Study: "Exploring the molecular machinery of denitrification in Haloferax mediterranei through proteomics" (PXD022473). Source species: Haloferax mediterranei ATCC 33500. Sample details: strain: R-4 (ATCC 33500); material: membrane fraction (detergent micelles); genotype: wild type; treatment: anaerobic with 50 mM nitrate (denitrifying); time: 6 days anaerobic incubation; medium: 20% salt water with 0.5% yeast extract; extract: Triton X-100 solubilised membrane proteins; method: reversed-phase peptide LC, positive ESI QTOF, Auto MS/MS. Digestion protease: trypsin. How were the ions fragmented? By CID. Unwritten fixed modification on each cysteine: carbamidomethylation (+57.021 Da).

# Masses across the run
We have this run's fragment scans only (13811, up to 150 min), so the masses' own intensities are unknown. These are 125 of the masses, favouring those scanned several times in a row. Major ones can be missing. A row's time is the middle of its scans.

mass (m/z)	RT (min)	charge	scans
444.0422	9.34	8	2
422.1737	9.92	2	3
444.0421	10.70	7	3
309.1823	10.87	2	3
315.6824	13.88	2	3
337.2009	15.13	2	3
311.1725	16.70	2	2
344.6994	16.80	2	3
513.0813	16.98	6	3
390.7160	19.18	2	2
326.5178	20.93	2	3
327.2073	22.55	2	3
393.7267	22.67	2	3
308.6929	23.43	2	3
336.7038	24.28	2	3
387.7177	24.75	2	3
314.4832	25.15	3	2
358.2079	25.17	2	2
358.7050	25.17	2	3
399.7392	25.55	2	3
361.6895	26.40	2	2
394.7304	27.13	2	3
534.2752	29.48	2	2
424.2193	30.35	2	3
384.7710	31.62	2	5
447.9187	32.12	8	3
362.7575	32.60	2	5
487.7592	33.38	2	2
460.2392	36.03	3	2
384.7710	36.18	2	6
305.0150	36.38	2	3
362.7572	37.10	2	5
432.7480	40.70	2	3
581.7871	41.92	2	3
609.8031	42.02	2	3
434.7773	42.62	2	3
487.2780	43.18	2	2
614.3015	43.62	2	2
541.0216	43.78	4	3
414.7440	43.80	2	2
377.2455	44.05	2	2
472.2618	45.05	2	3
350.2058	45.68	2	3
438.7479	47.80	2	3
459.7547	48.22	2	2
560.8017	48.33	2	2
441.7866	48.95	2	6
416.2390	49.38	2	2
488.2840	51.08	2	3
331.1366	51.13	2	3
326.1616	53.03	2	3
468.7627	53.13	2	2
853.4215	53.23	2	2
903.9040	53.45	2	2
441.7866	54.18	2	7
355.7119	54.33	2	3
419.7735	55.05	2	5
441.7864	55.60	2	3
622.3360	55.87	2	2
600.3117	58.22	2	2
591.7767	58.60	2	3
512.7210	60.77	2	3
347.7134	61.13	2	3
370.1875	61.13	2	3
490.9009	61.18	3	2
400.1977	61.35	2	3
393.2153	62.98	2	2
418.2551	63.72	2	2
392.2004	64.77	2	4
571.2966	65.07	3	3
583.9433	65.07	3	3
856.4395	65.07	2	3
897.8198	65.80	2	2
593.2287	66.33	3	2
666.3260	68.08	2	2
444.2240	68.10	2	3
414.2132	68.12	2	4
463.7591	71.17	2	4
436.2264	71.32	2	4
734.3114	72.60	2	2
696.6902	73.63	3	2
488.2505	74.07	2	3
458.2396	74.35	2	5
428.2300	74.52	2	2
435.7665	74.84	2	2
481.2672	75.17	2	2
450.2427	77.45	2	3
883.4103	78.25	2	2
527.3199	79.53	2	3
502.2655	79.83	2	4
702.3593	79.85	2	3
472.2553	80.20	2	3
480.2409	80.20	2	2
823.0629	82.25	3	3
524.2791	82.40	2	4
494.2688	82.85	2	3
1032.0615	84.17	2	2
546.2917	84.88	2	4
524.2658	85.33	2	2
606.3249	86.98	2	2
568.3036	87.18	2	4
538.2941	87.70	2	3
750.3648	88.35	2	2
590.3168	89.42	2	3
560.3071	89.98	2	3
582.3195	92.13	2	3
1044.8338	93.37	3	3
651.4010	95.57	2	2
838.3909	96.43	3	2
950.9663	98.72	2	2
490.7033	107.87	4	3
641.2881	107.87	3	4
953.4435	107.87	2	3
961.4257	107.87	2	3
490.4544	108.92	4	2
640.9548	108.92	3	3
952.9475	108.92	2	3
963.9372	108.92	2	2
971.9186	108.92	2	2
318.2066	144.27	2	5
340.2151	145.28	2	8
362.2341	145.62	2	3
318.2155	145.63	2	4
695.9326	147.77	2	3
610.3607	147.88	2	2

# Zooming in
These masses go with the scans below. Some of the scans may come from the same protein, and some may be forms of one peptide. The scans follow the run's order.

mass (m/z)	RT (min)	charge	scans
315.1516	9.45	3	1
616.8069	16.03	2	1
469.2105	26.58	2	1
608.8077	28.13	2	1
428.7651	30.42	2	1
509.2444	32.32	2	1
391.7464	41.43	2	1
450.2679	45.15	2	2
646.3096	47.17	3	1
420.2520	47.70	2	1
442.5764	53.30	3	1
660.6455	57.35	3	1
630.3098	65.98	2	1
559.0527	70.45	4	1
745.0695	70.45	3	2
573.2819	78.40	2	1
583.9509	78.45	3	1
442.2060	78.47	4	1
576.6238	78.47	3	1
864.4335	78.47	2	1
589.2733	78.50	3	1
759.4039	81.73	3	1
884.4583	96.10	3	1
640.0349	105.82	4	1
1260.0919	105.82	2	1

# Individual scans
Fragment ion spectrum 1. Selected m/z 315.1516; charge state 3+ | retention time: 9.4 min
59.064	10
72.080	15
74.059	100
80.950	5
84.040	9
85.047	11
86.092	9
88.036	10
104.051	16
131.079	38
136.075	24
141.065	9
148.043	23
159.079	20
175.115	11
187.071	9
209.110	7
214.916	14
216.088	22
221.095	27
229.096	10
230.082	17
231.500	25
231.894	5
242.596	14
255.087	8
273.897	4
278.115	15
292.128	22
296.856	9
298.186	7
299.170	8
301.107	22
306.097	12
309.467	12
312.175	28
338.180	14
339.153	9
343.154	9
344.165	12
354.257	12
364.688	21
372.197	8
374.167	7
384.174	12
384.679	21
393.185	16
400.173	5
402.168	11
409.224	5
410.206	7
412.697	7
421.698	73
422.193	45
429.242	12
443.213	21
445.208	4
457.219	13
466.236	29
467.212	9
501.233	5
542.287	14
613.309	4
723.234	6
Proposed sequence: TGGDAVMHR, probability 95%
Source protein: Extracellular solute-binding protein (rbsB-2, I3R826)
Peak labels:
* 74.059 = a1
* 421.698 = y8²⁺
* 312.175 = y2
* 443.213 = y3
* 384.679 = y7-NH3²⁺
* 159.079 = b2
* 393.185 = y7²⁺
* 104.051 = Imm-M
* 72.080 = Imm-V
* 542.287 = y4
* 402.168 = b5
* 141.065 = b2-H2O
* 374.167 = a5
* 412.697 = y8-H2O²⁺
* 501.233 = b6

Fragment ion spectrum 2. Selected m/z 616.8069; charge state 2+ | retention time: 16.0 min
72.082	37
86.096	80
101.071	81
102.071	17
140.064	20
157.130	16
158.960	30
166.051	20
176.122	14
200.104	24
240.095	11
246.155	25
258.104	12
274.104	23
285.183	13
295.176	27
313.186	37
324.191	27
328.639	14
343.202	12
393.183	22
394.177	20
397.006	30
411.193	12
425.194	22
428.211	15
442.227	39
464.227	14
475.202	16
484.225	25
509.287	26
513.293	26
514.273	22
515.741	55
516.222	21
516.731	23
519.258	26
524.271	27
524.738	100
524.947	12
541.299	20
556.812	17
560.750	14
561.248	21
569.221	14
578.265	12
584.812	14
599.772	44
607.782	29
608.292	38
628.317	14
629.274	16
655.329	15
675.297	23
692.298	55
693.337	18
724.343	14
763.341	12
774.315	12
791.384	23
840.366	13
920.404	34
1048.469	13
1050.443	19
Proposed sequence: IAQEVNNAM(ox)AR, probability 98%
Source protein: Extracellular solute-binding protein (rbsB-2, I3R826)
Peak labels:
* 524.738 = y9²⁺
* 101.071 = Imm-Q
* 86.096 = Imm-L/I
* 515.741 = y9-H2O²⁺
* 442.227 = b4
* 608.292 = precursor-NH3²⁺
* 313.186 = b3
* 72.082 = Imm-V
* 524.271 = b5-NH3
* 295.176 = b3-H2O
* 246.155 = y2
* 675.297 = y6-NH3
* 791.384 = y7
* 514.273 = y5-CH4SO
* 516.222 = y9-NH3²⁺
* 561.248 = y5-NH3
* 541.299 = b5
* 428.211 = AQEV internal
* 655.329 = b6
* 464.227 = y4
* 628.317 = y6-CH4SO
* 1048.469 = y9
* 578.265 = y5

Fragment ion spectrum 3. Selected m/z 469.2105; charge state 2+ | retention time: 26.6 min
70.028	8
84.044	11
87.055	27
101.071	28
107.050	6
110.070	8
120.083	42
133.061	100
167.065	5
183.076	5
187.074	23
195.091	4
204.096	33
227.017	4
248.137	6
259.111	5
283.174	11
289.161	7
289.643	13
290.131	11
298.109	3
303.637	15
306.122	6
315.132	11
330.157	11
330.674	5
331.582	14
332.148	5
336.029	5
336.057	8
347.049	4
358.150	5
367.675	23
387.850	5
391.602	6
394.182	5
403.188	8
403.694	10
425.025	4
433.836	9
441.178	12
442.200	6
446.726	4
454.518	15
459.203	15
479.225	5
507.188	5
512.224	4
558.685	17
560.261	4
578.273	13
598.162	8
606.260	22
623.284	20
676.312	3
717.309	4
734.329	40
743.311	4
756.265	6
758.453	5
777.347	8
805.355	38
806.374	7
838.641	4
Proposed sequence: HGYTFQAN, probability 95%
Source protein: Extracellular solute-binding protein (rbsB-2, I3R826)
Peak labels:
* 133.061 = y1
* 120.083 = Imm-F
* 734.329 = b6
* 805.355 = b7
* 204.096 = y2
* 101.071 = Imm-Q
* 87.055 = Imm-N
* 187.074 = y2-NH3
* 606.260 = b5
* 459.203 = b4
* 303.637 = b5²⁺
* 578.273 = a5
* 315.132 = y3-NH3
* 84.044 = Imm-Q-NH3
* 330.157 = a3
* 110.070 = Imm-H
* 403.188 = b7²⁺
* 479.225 = y4
* 358.150 = b3
* 394.182 = b7-H2O²⁺
* 195.091 = b2
* 717.309 = b6-NH3

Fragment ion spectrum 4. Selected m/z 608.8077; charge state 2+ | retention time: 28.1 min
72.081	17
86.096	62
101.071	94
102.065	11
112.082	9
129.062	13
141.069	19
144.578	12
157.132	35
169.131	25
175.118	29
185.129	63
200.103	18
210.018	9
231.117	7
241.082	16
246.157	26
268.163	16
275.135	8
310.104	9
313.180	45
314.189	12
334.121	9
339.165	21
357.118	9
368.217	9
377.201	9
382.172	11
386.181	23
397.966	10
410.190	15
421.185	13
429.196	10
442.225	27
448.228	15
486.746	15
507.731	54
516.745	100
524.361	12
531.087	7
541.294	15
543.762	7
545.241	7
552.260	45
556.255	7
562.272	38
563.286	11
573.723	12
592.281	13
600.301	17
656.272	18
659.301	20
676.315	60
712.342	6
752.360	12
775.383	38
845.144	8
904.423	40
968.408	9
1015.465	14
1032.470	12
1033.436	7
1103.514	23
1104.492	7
Compared with scan 2, this peptide measures about 16.00 Da lighter. Shared peaks include scan 2's b3, b4, b5 and y2. Moved by the same mass, divided by the ion's charge: scan 2's y4 to 448.228, y5 to 562.272, y7 to 775.383, y9 to 1032.470, y9²⁺ to 516.745.
Proposed sequence: IAQEVNNAMAR, probability 99%
Source protein: Extracellular solute-binding protein (rbsB-2, I3R826)
Peak labels:
* 516.745 = y9²⁺
* 101.071 = Imm-Q
* 185.129 = b2
* 86.096 = Imm-L/I
* 676.315 = y6
* 507.731 = y9-H2O²⁺
* 552.260 = y10²⁺
* 313.180 = b3
* 904.423 = y8
* 562.272 = y5
* 775.383 = y7
* 157.132 = a2
* 175.118 = y1
* 442.225 = b4
* 246.157 = y2
* 1103.514 = y10
* 659.301 = y6-NH3
* 200.103 = AQ internal
* 72.081 = Imm-V
* 600.301 = precursor-NH3²⁺
* 448.228 = y4
* 541.294 = b5
* 1015.465 = y9-NH3
* 1032.470 = y9
* 752.360 = b7-NH3
* 377.201 = y3
* 543.762 = y10-NH3²⁺
* 545.241 = y5-NH3

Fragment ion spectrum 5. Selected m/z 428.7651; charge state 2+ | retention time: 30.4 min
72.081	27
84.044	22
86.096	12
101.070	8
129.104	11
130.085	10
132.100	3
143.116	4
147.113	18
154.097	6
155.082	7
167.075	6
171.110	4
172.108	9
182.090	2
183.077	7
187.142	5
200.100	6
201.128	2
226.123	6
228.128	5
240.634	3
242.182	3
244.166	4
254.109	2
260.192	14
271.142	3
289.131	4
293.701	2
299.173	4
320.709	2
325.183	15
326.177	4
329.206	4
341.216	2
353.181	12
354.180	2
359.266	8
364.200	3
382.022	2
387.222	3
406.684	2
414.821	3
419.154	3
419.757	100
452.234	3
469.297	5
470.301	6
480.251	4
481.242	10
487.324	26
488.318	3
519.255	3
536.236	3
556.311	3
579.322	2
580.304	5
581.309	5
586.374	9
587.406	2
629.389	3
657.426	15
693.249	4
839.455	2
Proposed sequence: QAAVQVLK, probability 99%
Source protein: Extracellular solute-binding protein (rbsB-2, I3R826)
Peak labels:
* 419.757 = precursor-H2O²⁺
* 72.081 = Imm-V
* 487.324 = y4
* 84.044 = Imm-Q-NH3
* 147.113 = y1
* 657.426 = y6
* 260.192 = y2
* 353.181 = b4-NH3
* 86.096 = Imm-L/I
* 129.104 = y1-H2O
* 130.085 = y1-NH3
* 481.242 = b5-NH3
* 172.108 = a2
* 359.266 = y3
* 101.070 = a1
* 183.077 = b2-NH3
* 470.301 = y4-NH3
* 200.100 = b2
* 580.304 = b6-NH3
* 480.251 = b5-H2O
* 299.173 = AVQ internal
* 244.166 = y4²⁺
* 271.142 = b3
* 579.322 = b6-H2O
* 254.109 = b3-NH3
* 320.709 = y6-NH3²⁺
* 293.701 = y5²⁺
* 182.090 = b2-H2O

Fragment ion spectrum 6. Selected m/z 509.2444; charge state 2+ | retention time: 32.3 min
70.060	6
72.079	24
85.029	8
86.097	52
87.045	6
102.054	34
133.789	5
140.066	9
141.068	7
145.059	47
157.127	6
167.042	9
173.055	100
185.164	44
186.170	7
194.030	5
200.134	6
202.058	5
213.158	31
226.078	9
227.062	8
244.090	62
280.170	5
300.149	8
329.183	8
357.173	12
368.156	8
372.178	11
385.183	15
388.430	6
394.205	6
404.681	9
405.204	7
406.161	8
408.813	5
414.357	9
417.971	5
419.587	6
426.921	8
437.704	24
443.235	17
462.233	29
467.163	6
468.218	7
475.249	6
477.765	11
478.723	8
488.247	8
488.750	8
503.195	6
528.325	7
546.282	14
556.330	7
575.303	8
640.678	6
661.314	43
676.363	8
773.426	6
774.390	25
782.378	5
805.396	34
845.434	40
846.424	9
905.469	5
Proposed sequence: (carb)-EALDANDVK, probability 90%
Source protein: Extracellular solute-binding protein (rbsB-2, I3R826)
Peak labels:
* 173.055 = b1
* 244.090 = b2
* 86.097 = Imm-L/I
* 145.059 = a1
* 661.314 = y6
* 845.434 = y8
* 102.054 = Imm-E
* 774.390 = y7
* 72.079 = Imm-V
* 546.282 = y5
* 357.173 = b3
* 226.078 = b2-H2O
* 329.183 = a3
* 475.249 = y4

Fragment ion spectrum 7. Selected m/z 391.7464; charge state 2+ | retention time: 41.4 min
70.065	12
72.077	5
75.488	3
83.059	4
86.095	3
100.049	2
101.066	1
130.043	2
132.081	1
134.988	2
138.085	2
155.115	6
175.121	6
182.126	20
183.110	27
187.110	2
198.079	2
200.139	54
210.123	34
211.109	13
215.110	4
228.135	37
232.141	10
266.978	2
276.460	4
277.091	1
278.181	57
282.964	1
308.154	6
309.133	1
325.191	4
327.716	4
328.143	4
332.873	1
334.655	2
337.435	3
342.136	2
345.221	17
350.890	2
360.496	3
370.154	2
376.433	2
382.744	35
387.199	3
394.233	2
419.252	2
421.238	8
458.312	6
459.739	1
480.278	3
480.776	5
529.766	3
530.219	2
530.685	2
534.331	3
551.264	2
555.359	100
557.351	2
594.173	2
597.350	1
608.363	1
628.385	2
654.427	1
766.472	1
Proposed sequence: QVPIIGR, probability 99%
Source protein: Extracellular solute-binding protein (rbsB-2, I3R826)
Peak labels:
* 555.359 = y5
* 278.181 = y5²⁺
* 200.139 = a2
* 228.135 = b2
* 382.744 = precursor-H2O²⁺
* 210.123 = b2-H2O
* 345.221 = y3
* 211.109 = b2-NH3
* 70.065 = Imm-P
* 232.141 = y2
* 421.238 = b4-NH3
* 458.312 = y4
* 175.121 = y1
* 325.191 = b3
* 215.110 = y2-NH3
* 327.716 = y6²⁺
* 534.331 = b5-NH3
* 86.095 = Imm-L/I
* 654.427 = y6

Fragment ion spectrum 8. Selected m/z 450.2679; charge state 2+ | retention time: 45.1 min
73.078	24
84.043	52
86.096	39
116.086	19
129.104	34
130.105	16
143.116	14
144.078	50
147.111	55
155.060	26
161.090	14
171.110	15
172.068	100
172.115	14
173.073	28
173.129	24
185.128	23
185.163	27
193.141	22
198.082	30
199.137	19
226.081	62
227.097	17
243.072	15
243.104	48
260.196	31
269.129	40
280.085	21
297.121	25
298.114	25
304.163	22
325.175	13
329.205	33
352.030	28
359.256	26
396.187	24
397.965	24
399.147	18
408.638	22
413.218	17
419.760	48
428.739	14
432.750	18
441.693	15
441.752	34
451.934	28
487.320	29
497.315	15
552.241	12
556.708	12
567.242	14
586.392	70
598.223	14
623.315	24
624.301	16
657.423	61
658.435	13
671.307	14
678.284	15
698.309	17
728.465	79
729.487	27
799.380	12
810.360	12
Relative to scan 5, this peptide measures about 43.01 Da heavier. Recurring here: that scan's y1, y2, y4 and y6.
Proposed sequence: (carb)-QAAVQVLK, probability 85% / other, probability 15%
Source protein: Extracellular solute-binding protein (rbsB-2, I3R826)
Peak labels:
* 728.465 = y7
* 586.392 = y5
* 226.081 = b2-NH3
* 657.423 = y6
* 147.111 = y1
* 84.043 = Imm-Q-NH3
* 144.078 = a1
* 86.096 = Imm-L/I
* 441.752 = precursor-NH3²⁺
* 260.196 = y2
* 487.320 = y4
* 297.121 = b3-NH3
* 623.315 = b6-NH3
* 396.187 = b4-NH3
* 413.218 = b4

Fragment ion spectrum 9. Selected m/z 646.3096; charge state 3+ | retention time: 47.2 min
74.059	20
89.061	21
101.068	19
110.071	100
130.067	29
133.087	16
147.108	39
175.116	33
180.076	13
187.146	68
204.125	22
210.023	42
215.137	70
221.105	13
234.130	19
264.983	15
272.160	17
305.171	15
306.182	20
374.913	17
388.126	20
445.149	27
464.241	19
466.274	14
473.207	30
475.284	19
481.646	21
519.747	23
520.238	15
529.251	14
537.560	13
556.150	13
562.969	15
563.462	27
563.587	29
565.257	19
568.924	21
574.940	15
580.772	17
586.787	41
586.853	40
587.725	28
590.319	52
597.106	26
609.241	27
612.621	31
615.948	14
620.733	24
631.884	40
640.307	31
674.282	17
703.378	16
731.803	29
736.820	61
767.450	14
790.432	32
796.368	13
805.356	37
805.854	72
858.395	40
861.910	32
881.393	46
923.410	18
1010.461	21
Proposed sequence: TLIHGEDDEHSLDGITGK, probability 99%
Source protein: Extracellular solute-binding protein (rbsB-2, I3R826)
Peak labels:
* 110.071 = Imm-H
* 215.137 = b2
* 187.146 = a2
* 736.820 = y14²⁺
* 590.319 = y6
* 881.393 = b8
* 858.395 = b16-H2O²⁺
* 805.356 = y15²⁺
* 790.432 = y8
* 861.910 = y16²⁺
* 640.307 = precursor-H2O³⁺
* 1010.461 = b9
* 74.059 = y1²⁺
* 475.284 = y5
* 565.257 = b10-H2O²⁺
* 464.241 = y9²⁺
* 272.160 = GIT internal
* 796.368 = y15-H2O²⁺

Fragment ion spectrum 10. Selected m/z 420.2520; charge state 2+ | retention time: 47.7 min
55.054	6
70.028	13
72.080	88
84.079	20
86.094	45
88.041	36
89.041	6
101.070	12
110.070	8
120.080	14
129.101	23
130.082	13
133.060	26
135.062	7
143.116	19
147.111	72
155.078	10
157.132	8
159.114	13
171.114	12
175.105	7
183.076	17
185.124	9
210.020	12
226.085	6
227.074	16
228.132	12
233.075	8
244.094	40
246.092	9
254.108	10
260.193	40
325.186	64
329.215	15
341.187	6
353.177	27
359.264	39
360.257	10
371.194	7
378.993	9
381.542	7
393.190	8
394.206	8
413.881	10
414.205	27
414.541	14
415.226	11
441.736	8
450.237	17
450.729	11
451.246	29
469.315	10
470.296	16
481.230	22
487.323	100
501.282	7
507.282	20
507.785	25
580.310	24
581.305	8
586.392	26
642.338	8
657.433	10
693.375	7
Compared with scan 5, the neutral mass is about 17.03 Da lighter. Shared peaks include scan 5's y1, y2, y3, y4 and y6. Moved by the same mass: scan 5's b2 to 183.076.
Proposed sequence: (pyro)-QAAVQVLK, probability 99%
Source protein: Extracellular solute-binding protein (rbsB-2, I3R826)
Peak labels:
* 487.323 = y4
* 72.080 = Imm-V
* 147.111 = y1
* 325.186 = a4
* 86.094 = Imm-L/I
* 260.193 = y2
* 359.264 = y3
* 353.177 = b4
* 586.392 = y5
* 580.310 = b6
* 129.101 = y1-H2O
* 183.076 = b2
* 470.296 = y4-NH3
* 329.215 = y6²⁺
* 101.070 = Imm-Q
* 228.132 = VQ internal
* 171.114 = AV internal
* 155.078 = a2
* 469.315 = y4-H2O
* 657.433 = y6

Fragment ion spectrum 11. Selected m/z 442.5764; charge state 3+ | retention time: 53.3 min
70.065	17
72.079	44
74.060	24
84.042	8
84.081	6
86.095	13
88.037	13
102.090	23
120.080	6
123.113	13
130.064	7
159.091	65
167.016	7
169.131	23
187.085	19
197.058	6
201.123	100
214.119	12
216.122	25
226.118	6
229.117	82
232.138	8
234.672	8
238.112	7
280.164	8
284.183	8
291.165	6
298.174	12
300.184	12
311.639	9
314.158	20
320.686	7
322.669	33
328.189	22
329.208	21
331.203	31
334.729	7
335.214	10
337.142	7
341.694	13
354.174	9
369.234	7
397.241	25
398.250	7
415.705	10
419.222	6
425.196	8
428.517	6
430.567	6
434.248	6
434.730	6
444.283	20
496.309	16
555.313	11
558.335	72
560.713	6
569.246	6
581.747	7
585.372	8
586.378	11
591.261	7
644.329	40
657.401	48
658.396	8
Proposed sequence: PVTVVWPQQSGK, probability 98%
Source protein: Extracellular solute-binding protein (rbsB-2, I3R826)
Peak labels:
* 159.091 = Imm-W
* 72.079 = Imm-V
* 644.329 = y6
* 322.669 = y6²⁺
* 397.241 = b4
* 74.060 = y1²⁺
* 169.131 = a2
* 314.158 = y6-NH3²⁺
* 70.065 = Imm-P
* 496.309 = b5
* 298.174 = b3
* 415.705 = y7²⁺
* 354.174 = PQQ internal
* 280.164 = b3-H2O
* 84.081 = Imm-K-NH3
* 419.222 = y4
* 291.165 = y3

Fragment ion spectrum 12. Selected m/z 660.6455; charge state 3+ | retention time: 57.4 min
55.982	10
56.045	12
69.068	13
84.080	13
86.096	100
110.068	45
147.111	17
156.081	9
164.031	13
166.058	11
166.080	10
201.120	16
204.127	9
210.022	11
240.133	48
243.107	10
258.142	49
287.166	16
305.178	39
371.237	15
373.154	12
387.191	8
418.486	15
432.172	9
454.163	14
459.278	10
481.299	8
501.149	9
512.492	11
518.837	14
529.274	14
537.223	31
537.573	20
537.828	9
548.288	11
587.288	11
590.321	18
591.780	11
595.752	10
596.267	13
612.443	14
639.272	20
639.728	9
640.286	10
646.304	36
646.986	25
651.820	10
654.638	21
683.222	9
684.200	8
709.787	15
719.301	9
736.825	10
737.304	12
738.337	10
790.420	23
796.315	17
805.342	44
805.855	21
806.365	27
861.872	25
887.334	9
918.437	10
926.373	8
Compared with scan 9, this peptide measures about 43.01 Da heavier. Shared peaks include that scan's y6, y8, y14²⁺ and y15²⁺. Shifted by that mass: scan 9's b2 to 258.142.
Proposed sequence: (carb)-TLIHGEDDEHSLDGITGK, probability 90%
Source protein: Extracellular solute-binding protein (rbsB-2, I3R826)
Peak labels:
* 86.096 = Imm-L/I
* 258.142 = b2
* 240.133 = b2-H2O
* 110.068 = Imm-H
* 805.342 = y15²⁺
* 305.178 = y3
* 790.420 = y8
* 654.638 = precursor-H2O³⁺
* 639.272 = b11²⁺
* 590.321 = y6
* 147.111 = y1
* 287.166 = y3-H2O
* 201.120 = y4-NH3²⁺
* 84.080 = Imm-K-NH3
* 595.752 = b10²⁺
* 736.825 = y14²⁺
* 918.437 = y17²⁺

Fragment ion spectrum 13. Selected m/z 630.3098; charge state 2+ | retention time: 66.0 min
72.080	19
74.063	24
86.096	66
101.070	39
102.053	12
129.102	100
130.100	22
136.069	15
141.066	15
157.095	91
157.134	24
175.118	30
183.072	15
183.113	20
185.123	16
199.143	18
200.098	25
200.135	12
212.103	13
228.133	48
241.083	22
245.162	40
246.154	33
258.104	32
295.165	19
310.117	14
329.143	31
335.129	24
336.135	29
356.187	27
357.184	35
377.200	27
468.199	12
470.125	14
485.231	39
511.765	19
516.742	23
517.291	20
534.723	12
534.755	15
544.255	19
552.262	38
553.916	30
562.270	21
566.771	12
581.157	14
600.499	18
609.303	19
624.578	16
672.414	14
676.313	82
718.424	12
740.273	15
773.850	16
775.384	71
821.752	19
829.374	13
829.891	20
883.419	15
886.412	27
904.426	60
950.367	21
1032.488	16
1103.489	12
Compared with scan 4, the neutral mass is about 43.00 Da heavier. Recurring here: scan 4's y3, y5, y6, y7, y8, y9, y9²⁺ and y10²⁺. Moved by the same mass: that scan's b2 to 228.133, b3 to 356.187, b4 to 485.231.
Proposed sequence: (carb)-IAQEVNNAMAR, probability 90%
Source protein: Extracellular solute-binding protein (rbsB-2, I3R826)
Peak labels:
* 129.102 = a1
* 157.095 = b1
* 676.313 = y6
* 775.384 = y7
* 86.096 = Imm-L/I
* 904.426 = y8
* 228.133 = b2
* 101.070 = Imm-Q
* 485.231 = b4
* 552.262 = y10²⁺
* 246.154 = y2
* 258.104 = QE internal
* 329.143 = AQE internal
* 175.118 = y1
* 377.200 = y3
* 886.412 = y8-H2O
* 356.187 = b3
* 516.742 = y9²⁺
* 562.270 = y5
* 72.080 = Imm-V
* 1032.488 = y9
* 883.419 = b8
* 468.199 = b4-NH3
* 102.053 = Imm-E
* 200.135 = a2

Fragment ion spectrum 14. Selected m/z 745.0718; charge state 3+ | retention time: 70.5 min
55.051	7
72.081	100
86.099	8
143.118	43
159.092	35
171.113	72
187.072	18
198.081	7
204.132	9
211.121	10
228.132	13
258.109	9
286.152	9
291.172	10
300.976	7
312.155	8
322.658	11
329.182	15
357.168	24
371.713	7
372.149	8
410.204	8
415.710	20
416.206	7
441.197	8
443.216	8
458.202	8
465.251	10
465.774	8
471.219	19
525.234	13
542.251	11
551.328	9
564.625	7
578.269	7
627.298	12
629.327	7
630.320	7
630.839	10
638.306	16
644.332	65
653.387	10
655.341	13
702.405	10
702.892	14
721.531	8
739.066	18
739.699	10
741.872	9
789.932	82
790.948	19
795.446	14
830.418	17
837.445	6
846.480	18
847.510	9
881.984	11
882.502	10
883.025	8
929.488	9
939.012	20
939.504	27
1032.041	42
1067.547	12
Relative to scan 11, this peptide measures about 907.49 Da heavier. The peaks in common include scan 11's y3, y6 and y7²⁺.
Proposed sequence: VAGENAIPRPVTVVWPQQSGK, probability 99%
Source protein: Extracellular solute-binding protein (rbsB-2, I3R826)
Peak labels:
* 72.081 = Imm-V
* 789.932 = y14²⁺
* 171.113 = b2
* 644.332 = y6
* 143.118 = a2
* 1032.041 = y19²⁺
* 159.092 = Imm-W
* 939.012 = y17²⁺
* 415.710 = y7²⁺
* 471.219 = b5
* 187.072 = GE internal
* 846.480 = y15²⁺
* 739.066 = precursor-H2O³⁺
* 830.418 = y7
* 638.306 = b7-NH3
* 795.446 = b15²⁺
* 228.132 = b3
* 525.234 = b6-NH3
* 655.341 = b7
* 627.298 = y6-NH3
* 542.251 = b6
* 465.251 = y8²⁺
* 702.405 = b14²⁺
* 291.172 = y3
* 551.328 = PRPVT internal
* 929.488 = y8
* 286.152 = VW internal
* 204.132 = y2
* 258.109 = AGE internal
* 372.149 = AGEN internal
* 86.099 = Imm-L/I

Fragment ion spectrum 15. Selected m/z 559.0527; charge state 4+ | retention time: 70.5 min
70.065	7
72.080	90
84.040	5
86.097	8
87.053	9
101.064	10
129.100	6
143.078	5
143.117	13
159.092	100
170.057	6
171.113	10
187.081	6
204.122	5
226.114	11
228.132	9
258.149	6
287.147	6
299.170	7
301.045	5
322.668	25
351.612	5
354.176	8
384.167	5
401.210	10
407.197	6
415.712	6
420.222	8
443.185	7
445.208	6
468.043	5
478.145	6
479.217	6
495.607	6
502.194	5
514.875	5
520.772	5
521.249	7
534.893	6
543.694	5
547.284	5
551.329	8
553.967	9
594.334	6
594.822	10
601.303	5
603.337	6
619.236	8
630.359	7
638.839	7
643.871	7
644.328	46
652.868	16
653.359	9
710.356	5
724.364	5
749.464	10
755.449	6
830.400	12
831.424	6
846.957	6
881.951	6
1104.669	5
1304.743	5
Same neutral mass as scan 14, at another charge and at about the same time. The peaks in common include scan 14's b2, b3, y6, y7 and y7²⁺.
Proposed sequence: VAGENAIPRPVTVVWPQQSGK, probability 90%
Source protein: Extracellular solute-binding protein (rbsB-2, I3R826)
Peak labels:
* 159.092 = Imm-W
* 72.080 = Imm-V
* 644.328 = y6
* 322.668 = y6²⁺
* 652.868 = b13²⁺
* 143.117 = a2
* 830.400 = y7
* 171.113 = b2
* 594.822 = b12-NH3²⁺
* 401.210 = y4-H2O
* 228.132 = b3
* 354.176 = PQQ internal
* 86.097 = Imm-L/I
* 551.329 = PRPVT internal
* 299.170 = NAI internal
* 643.871 = b13-H2O²⁺
* 70.065 = Imm-P
* 407.197 = y7-NH3²⁺
* 594.334 = b12-H2O²⁺
* 415.712 = y7²⁺
* 603.337 = b12²⁺
* 547.284 = y5
* 1304.743 = b13

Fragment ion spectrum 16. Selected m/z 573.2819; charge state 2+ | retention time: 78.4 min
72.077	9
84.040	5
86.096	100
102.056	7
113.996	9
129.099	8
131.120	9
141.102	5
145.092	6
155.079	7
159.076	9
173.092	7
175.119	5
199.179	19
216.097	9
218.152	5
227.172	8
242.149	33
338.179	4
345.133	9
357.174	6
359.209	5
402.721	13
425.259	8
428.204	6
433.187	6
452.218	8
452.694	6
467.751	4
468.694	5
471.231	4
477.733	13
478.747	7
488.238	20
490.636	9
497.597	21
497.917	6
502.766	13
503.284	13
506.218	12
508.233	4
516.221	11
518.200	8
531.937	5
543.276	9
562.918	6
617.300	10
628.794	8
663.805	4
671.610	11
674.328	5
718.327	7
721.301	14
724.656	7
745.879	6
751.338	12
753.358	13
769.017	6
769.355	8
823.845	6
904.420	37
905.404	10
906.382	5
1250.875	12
Proposed sequence: LQWTEEPSR, probability 99%
Source protein: Extracellular solute-binding protein (rbsB-2, I3R826)
Peak labels:
* 86.096 = Imm-L/I
* 904.420 = y7
* 242.149 = b2
* 488.238 = y4
* 617.300 = y5
* 769.355 = b6-H2O
* 102.056 = Imm-E
* 718.327 = y6
* 175.119 = y1
* 359.209 = y3
* 508.233 = y8-NH3²⁺

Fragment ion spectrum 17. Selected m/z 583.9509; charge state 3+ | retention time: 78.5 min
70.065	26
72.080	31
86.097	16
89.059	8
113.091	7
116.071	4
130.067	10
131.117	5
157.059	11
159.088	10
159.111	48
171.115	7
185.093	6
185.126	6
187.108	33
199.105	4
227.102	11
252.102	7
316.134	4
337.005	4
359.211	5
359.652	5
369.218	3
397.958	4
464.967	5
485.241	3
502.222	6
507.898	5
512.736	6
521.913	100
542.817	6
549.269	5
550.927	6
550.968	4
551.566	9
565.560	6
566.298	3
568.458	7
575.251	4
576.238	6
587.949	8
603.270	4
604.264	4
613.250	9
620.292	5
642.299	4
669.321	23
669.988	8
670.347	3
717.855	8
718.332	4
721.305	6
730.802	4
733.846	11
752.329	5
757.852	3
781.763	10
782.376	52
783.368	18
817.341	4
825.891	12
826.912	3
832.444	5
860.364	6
Proposed sequence: unassigned

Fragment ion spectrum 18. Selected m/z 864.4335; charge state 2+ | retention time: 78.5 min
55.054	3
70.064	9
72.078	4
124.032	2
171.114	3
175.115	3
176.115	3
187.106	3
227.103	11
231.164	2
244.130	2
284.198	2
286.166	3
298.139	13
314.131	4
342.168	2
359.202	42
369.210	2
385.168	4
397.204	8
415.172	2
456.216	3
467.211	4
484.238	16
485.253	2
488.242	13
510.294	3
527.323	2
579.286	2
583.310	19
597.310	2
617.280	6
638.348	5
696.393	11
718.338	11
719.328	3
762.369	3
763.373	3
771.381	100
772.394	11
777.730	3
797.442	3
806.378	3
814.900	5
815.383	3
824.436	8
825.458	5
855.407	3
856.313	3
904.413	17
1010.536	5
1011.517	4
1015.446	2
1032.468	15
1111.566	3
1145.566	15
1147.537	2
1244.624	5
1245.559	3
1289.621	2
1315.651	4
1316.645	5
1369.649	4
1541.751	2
Relative to scan 16, this peptide measures about 582.30 Da heavier. Recurring here: that scan's y3, y4, y6 and y7. Shifted by that mass: scan 16's b2 to 824.436 (b8 here).
Proposed sequence: VSPEAVLQWTEEPSR, probability 99%
Source protein: Extracellular solute-binding protein (rbsB-2, I3R826)
Peak labels:
* 771.381 = y13²⁺
* 359.202 = y3
* 583.310 = b6
* 904.413 = y7
* 484.238 = b5
* 1145.566 = y9
* 1032.468 = y8
* 298.139 = PEA internal
* 488.242 = y4
* 718.338 = y6
* 227.103 = PE internal
* 696.393 = b7
* 70.064 = Imm-P
* 397.204 = PEAV internal
* 824.436 = b8
* 617.280 = y5
* 814.900 = y14²⁺
* 1244.624 = y10
* 1010.536 = b9
* 638.348 = PEAVLQ internal
* 1316.645 = y11+i
* 314.131 = SPE internal
* 1369.649 = b12
* 385.168 = SPEA internal
* 1315.651 = y11
* 187.106 = b2
* 1111.566 = b10
* 762.369 = y13-H2O²⁺
* 806.378 = y14-NH3²⁺
* 1541.751 = y13
* 1015.446 = y8-NH3

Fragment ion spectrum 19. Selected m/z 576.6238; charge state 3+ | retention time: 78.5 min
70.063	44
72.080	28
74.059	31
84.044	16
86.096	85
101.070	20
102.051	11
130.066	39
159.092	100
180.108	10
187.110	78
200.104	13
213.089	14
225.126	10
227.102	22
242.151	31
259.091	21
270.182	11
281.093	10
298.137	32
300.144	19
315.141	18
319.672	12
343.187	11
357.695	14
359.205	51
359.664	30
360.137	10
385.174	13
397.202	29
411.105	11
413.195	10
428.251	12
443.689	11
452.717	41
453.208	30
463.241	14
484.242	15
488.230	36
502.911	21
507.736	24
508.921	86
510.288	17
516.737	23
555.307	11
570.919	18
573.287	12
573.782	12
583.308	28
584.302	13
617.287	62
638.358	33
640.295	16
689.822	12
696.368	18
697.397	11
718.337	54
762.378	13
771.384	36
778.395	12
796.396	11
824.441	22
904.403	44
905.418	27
The same neutral mass as scan 18, at another charge and at about the same time. The peaks in common include scan 18's b5, b6, b8, y3, y5, y6, y7 and y13²⁺.
Proposed sequence: VSPEAVLQWTEEPSR, probability 99%
Source protein: Extracellular solute-binding protein (rbsB-2, I3R826)
Peak labels:
* 159.092 = Imm-W
* 86.096 = Imm-L/I
* 187.110 = b2
* 617.287 = y5
* 718.337 = y6
* 359.205 = y3
* 70.063 = Imm-P
* 904.403 = y7
* 452.717 = y7²⁺
* 771.384 = y13²⁺
* 242.151 = LQ internal
* 583.308 = b6
* 72.080 = Imm-V
* 507.736 = y8-H2O²⁺
* 516.737 = y8²⁺
* 227.102 = PE internal
* 824.441 = b8
* 259.091 = EE internal
* 101.070 = Imm-Q
* 300.144 = y5-H2O²⁺
* 84.044 = Imm-E-H2O
* 484.242 = b5
* 762.378 = y13-H2O²⁺
* 385.174 = SPEA internal
* 573.287 = y9²⁺
* 413.195 = b4
* 180.108 = y3²⁺

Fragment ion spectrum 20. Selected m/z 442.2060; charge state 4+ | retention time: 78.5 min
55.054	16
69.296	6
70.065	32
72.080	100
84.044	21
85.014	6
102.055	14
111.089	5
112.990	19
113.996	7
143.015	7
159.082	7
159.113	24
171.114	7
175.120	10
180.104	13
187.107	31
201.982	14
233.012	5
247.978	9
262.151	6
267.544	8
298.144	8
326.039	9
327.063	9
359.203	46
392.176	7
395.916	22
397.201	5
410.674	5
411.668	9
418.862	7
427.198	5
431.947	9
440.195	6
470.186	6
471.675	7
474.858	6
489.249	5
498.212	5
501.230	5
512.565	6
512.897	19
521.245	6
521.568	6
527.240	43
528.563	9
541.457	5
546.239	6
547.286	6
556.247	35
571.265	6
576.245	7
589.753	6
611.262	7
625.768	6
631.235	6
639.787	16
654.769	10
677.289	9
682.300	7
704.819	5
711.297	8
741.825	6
Proposed sequence: VSPEAVLQWTEEPSR with a calcium ion in place of two protons (+37.947 Da) (unlocalised), probability 35% / other, probability 65%
Source protein: Extracellular solute-binding protein (rbsB-2, I3R826), if the peptide is right
Peak labels:
* 72.080 = Imm-V
* 359.203 = y3
* 70.065 = Imm-P
* 187.107 = b2
* 159.113 = a2
* 84.044 = Imm-E-H2O
* 102.055 = Imm-E
* 180.104 = y3²⁺
* 175.120 = y1
* 262.151 = y2
* 741.825 = y12²⁺

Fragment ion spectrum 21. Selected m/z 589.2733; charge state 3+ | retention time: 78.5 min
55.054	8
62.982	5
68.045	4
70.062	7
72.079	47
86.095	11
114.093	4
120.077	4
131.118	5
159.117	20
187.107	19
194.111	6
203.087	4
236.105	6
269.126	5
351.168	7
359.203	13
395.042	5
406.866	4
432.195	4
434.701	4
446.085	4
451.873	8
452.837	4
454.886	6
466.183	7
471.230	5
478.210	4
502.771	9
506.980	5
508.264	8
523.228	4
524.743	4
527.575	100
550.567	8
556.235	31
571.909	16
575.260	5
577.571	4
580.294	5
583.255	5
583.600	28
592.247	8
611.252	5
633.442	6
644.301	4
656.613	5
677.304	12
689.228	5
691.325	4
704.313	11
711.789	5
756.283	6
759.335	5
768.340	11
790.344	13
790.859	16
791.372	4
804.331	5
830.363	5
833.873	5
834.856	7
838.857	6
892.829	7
Proposed sequence: VSPEAVLQWTEEPSR with a calcium ion in place of two protons (+37.947 Da) (unlocalised), probability 25% / other, probability 75%
Source protein: Extracellular solute-binding protein (rbsB-2, I3R826), if the peptide is right
Peak labels:
* 72.079 = Imm-V
* 583.600 = precursor-NH3³⁺
* 187.107 = b2
* 790.344 = y13²⁺
* 359.203 = y3
* 677.304 = y11²⁺
* 86.095 = Imm-L/I
* 592.247 = y9²⁺
* 756.283 = y6
* 833.873 = y14²⁺
* 583.255 = y9-H2O²⁺

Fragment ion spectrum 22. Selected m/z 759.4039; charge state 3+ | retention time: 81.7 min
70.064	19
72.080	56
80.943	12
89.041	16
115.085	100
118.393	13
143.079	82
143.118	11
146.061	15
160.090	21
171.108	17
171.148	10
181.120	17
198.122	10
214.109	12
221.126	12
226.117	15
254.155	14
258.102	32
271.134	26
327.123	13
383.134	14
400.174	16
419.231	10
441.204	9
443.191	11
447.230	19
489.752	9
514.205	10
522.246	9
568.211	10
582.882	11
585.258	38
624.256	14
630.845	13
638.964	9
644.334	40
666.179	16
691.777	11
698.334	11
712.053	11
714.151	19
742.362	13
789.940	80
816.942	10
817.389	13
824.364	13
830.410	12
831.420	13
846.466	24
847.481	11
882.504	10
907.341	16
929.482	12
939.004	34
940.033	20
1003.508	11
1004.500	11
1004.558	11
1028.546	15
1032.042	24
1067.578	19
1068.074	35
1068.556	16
Proposed sequence: (carb)-VAGENAIPRPVTVVWPQQSGK, probability 40% / other, probability 60%
Source protein: Extracellular solute-binding protein (rbsB-2, I3R826), if the peptide is right
Peak labels:
* 115.085 = a1
* 143.079 = b1
* 789.940 = y14²⁺
* 72.080 = Imm-V
* 644.334 = y6
* 585.258 = b6
* 1068.074 = y20²⁺+i
* 939.004 = y17²⁺
* 271.134 = b3
* 1032.042 = y19²⁺
* 846.466 = y15²⁺
* 70.064 = Imm-P
* 1067.578 = y20²⁺
* 400.174 = b4
* 226.117 = PQ internal
* 1028.546 = y9
* 830.410 = y7
* 929.482 = y8
* 698.334 = b7
* 712.053 = y20³⁺
* 419.231 = y4
* 816.942 = b15²⁺
* 198.122 = PQ-CO internal
* 441.204 = PQQS internal

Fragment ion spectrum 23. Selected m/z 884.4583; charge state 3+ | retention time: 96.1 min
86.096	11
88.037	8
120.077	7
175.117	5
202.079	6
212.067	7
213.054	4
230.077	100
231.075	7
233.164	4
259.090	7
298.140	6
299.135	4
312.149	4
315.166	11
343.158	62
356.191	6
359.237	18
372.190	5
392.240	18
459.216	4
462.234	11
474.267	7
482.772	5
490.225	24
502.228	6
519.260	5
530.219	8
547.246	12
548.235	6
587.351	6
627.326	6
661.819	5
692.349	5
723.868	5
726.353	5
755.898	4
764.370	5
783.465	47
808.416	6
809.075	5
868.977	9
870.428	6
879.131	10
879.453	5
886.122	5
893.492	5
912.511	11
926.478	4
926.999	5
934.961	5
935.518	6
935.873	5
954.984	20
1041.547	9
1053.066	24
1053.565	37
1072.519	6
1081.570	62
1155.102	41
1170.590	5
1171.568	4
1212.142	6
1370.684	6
Proposed sequence: DNLFGPVGDRPITVEEEPVLDAIR, probability 99%
Source protein: Extracellular solute-binding protein (rbsB-2, I3R826)
Peak labels:
* 230.077 = b2
* 343.158 = b3
* 1081.570 = y20²⁺
* 783.465 = y7
* 1155.102 = y21²⁺
* 1053.565 = y19²⁺+i
* 490.225 = b4
* 1053.066 = y19²⁺
* 954.984 = y17²⁺
* 359.237 = y3
* 392.240 = y7²⁺
* 547.246 = b5
* 912.511 = y8
* 315.166 = a3
* 462.234 = a4
* 86.096 = Imm-L/I
* 1041.547 = y9
* 868.977 = y15²⁺
* 88.037 = a1
* 530.219 = b5-NH3
* 212.067 = b2-H2O
* 474.267 = y4
* 259.090 = EE internal
* 870.428 = b16²⁺
* 202.079 = a2
* 587.351 = y5
* 1370.684 = y12
* 934.961 = b17²⁺
* 726.353 = b7-NH3
* 175.117 = y1
* 1170.590 = y10
* 926.478 = y16²⁺
* 213.054 = b2-NH3

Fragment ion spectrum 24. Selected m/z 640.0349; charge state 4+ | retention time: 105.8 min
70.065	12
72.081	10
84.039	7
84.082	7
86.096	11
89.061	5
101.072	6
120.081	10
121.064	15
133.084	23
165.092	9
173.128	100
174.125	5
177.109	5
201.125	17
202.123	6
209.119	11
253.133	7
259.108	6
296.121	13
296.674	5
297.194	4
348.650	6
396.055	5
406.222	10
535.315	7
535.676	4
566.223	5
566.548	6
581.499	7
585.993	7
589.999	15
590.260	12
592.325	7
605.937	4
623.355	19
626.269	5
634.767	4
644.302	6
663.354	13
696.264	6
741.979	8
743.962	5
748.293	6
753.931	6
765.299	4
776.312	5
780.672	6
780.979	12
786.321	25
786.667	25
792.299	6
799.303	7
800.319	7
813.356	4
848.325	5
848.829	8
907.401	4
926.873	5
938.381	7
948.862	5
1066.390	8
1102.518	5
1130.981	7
Proposed sequence: SLPSEMVSTIEDEYFQASVSTAK and a calcium ion in place of two protons (+37.947 Da), position not fixed by the fragments, probability 30% / other, probability 70%
Source protein: Extracellular solute-binding protein (rbsB-2, I3R826), if the peptide is right
Peak labels:
* 173.128 = a2
* 201.125 = b2
* 663.354 = y7
* 70.065 = Imm-P
* 86.096 = Imm-L/I
* 72.081 = Imm-V
* 120.081 = Imm-F
* 406.222 = y4
* 592.325 = y6
* 101.072 = Imm-Q
* 748.293 = y13-NH3²⁺
* 626.269 = y11-NH3²⁺
* 296.674 = y6²⁺
* 634.767 = y11²⁺
* 813.356 = y14²⁺
* 907.401 = y16²⁺

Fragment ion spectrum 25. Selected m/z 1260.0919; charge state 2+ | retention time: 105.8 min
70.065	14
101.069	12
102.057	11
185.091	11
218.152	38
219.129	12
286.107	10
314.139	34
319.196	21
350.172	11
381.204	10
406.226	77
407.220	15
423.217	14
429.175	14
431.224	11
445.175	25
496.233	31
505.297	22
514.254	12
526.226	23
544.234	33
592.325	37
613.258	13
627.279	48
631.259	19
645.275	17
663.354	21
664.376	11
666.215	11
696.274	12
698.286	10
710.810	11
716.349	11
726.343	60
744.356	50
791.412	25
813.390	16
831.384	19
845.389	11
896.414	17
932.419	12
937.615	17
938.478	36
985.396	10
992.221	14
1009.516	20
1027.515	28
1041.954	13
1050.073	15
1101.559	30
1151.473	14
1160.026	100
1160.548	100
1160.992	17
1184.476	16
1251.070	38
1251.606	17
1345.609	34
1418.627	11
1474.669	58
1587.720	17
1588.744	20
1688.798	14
Proposed sequence: SLPSEMVSTIEDEYFQASVSTAK, probability 99%
Source protein: Extracellular solute-binding protein (rbsB-2, I3R826)
Peak labels:
* 1160.026 = y21²⁺
* 406.226 = y4
* 726.343 = b7-H2O
* 1474.669 = y13
* 744.356 = b7
* 627.279 = b6-H2O
* 218.152 = y2
* 1251.070 = precursor-H2O²⁺
* 592.325 = y6
* 938.478 = y9
* 1345.609 = y12
* 496.233 = b5-H2O
* 1101.559 = y10
* 1027.515 = b10-H2O
* 791.412 = y8
* 445.175 = PSEM internal
* 505.297 = y5
* 663.354 = y7
* 319.196 = y3
* 831.384 = b8
* 645.275 = b6
* 1251.606 = precursor-NH3²⁺
* 1587.720 = y14
* 813.390 = b8-H2O
* 1688.798 = y15
* 70.065 = Imm-P
* 932.419 = b9
* 514.254 = b5
* 101.069 = Imm-Q
* 185.091 = PS internal
* 1418.627 = b13

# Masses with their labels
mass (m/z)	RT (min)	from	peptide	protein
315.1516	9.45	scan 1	TGGDAVMHR	rbsB-2
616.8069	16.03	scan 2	IAQEVNNAM(ox)AR	rbsB-2
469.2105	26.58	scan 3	HGYTFQAN	rbsB-2
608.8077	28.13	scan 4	IAQEVNNAMAR	rbsB-2
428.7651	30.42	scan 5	QAAVQVLK	rbsB-2
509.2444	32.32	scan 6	(carb)-EALDANDVK	rbsB-2
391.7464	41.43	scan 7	QVPIIGR	rbsB-2
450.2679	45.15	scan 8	(carb)-QAAVQVLK	rbsB-2
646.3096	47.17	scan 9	TLIHGEDDEHSLDGITGK	rbsB-2
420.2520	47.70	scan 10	(pyro)-QAAVQVLK	rbsB-2
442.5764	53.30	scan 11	PVTVVWPQQSGK	rbsB-2
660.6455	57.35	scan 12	(carb)-TLIHGEDDEHSLDGITGK	rbsB-2
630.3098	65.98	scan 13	(carb)-IAQEVNNAMAR	rbsB-2
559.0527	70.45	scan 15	VAGENAIPRPVTVVWPQQSGK	rbsB-2
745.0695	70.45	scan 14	VAGENAIPRPVTVVWPQQSGK	rbsB-2
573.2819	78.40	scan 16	LQWTEEPSR	rbsB-2
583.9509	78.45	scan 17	unlabelled	-
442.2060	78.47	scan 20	VSPEAVLQWTEEPSR with a calcium ion in place of two protons (+37.947 Da) (unlocalised) (only a guess)	rbsB-2, if the peptide is right
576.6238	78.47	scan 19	VSPEAVLQWTEEPSR	rbsB-2
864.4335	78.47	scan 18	VSPEAVLQWTEEPSR	rbsB-2
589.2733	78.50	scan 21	VSPEAVLQWTEEPSR and a calcium ion in place of two protons (+37.947 Da), position not fixed by the fragments (only a guess)	rbsB-2, if the peptide is right
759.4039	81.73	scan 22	(carb)-VAGENAIPRPVTVVWPQQSGK (only a guess)	rbsB-2, if the peptide is right
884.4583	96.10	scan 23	DNLFGPVGDRPITVEEEPVLDAIR	rbsB-2
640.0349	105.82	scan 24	SLPSEMVSTIEDEYFQASVSTAK and a calcium ion in place of two protons (+37.947 Da), position not fixed by the fragments (only a guess)	rbsB-2, if the peptide is right
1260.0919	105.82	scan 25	SLPSEMVSTIEDEYFQASVSTAK	rbsB-2

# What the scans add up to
- Scans 1, 2, 3, 4, 5, 6, 7, 8, 9, 10, 11, 12, 13, 14, 15, 16, 18, 19, 23 and 25: 13 peptides of Extracellular solute-binding protein (rbsB-2, I3R826). These scans cover residues 148-170, 224-240, 266-289, 293-325, 329-337, 406-413, 445-451 and 458-489 of its 511 residues. Scans 20, 21, 22 and 24 may belong here too.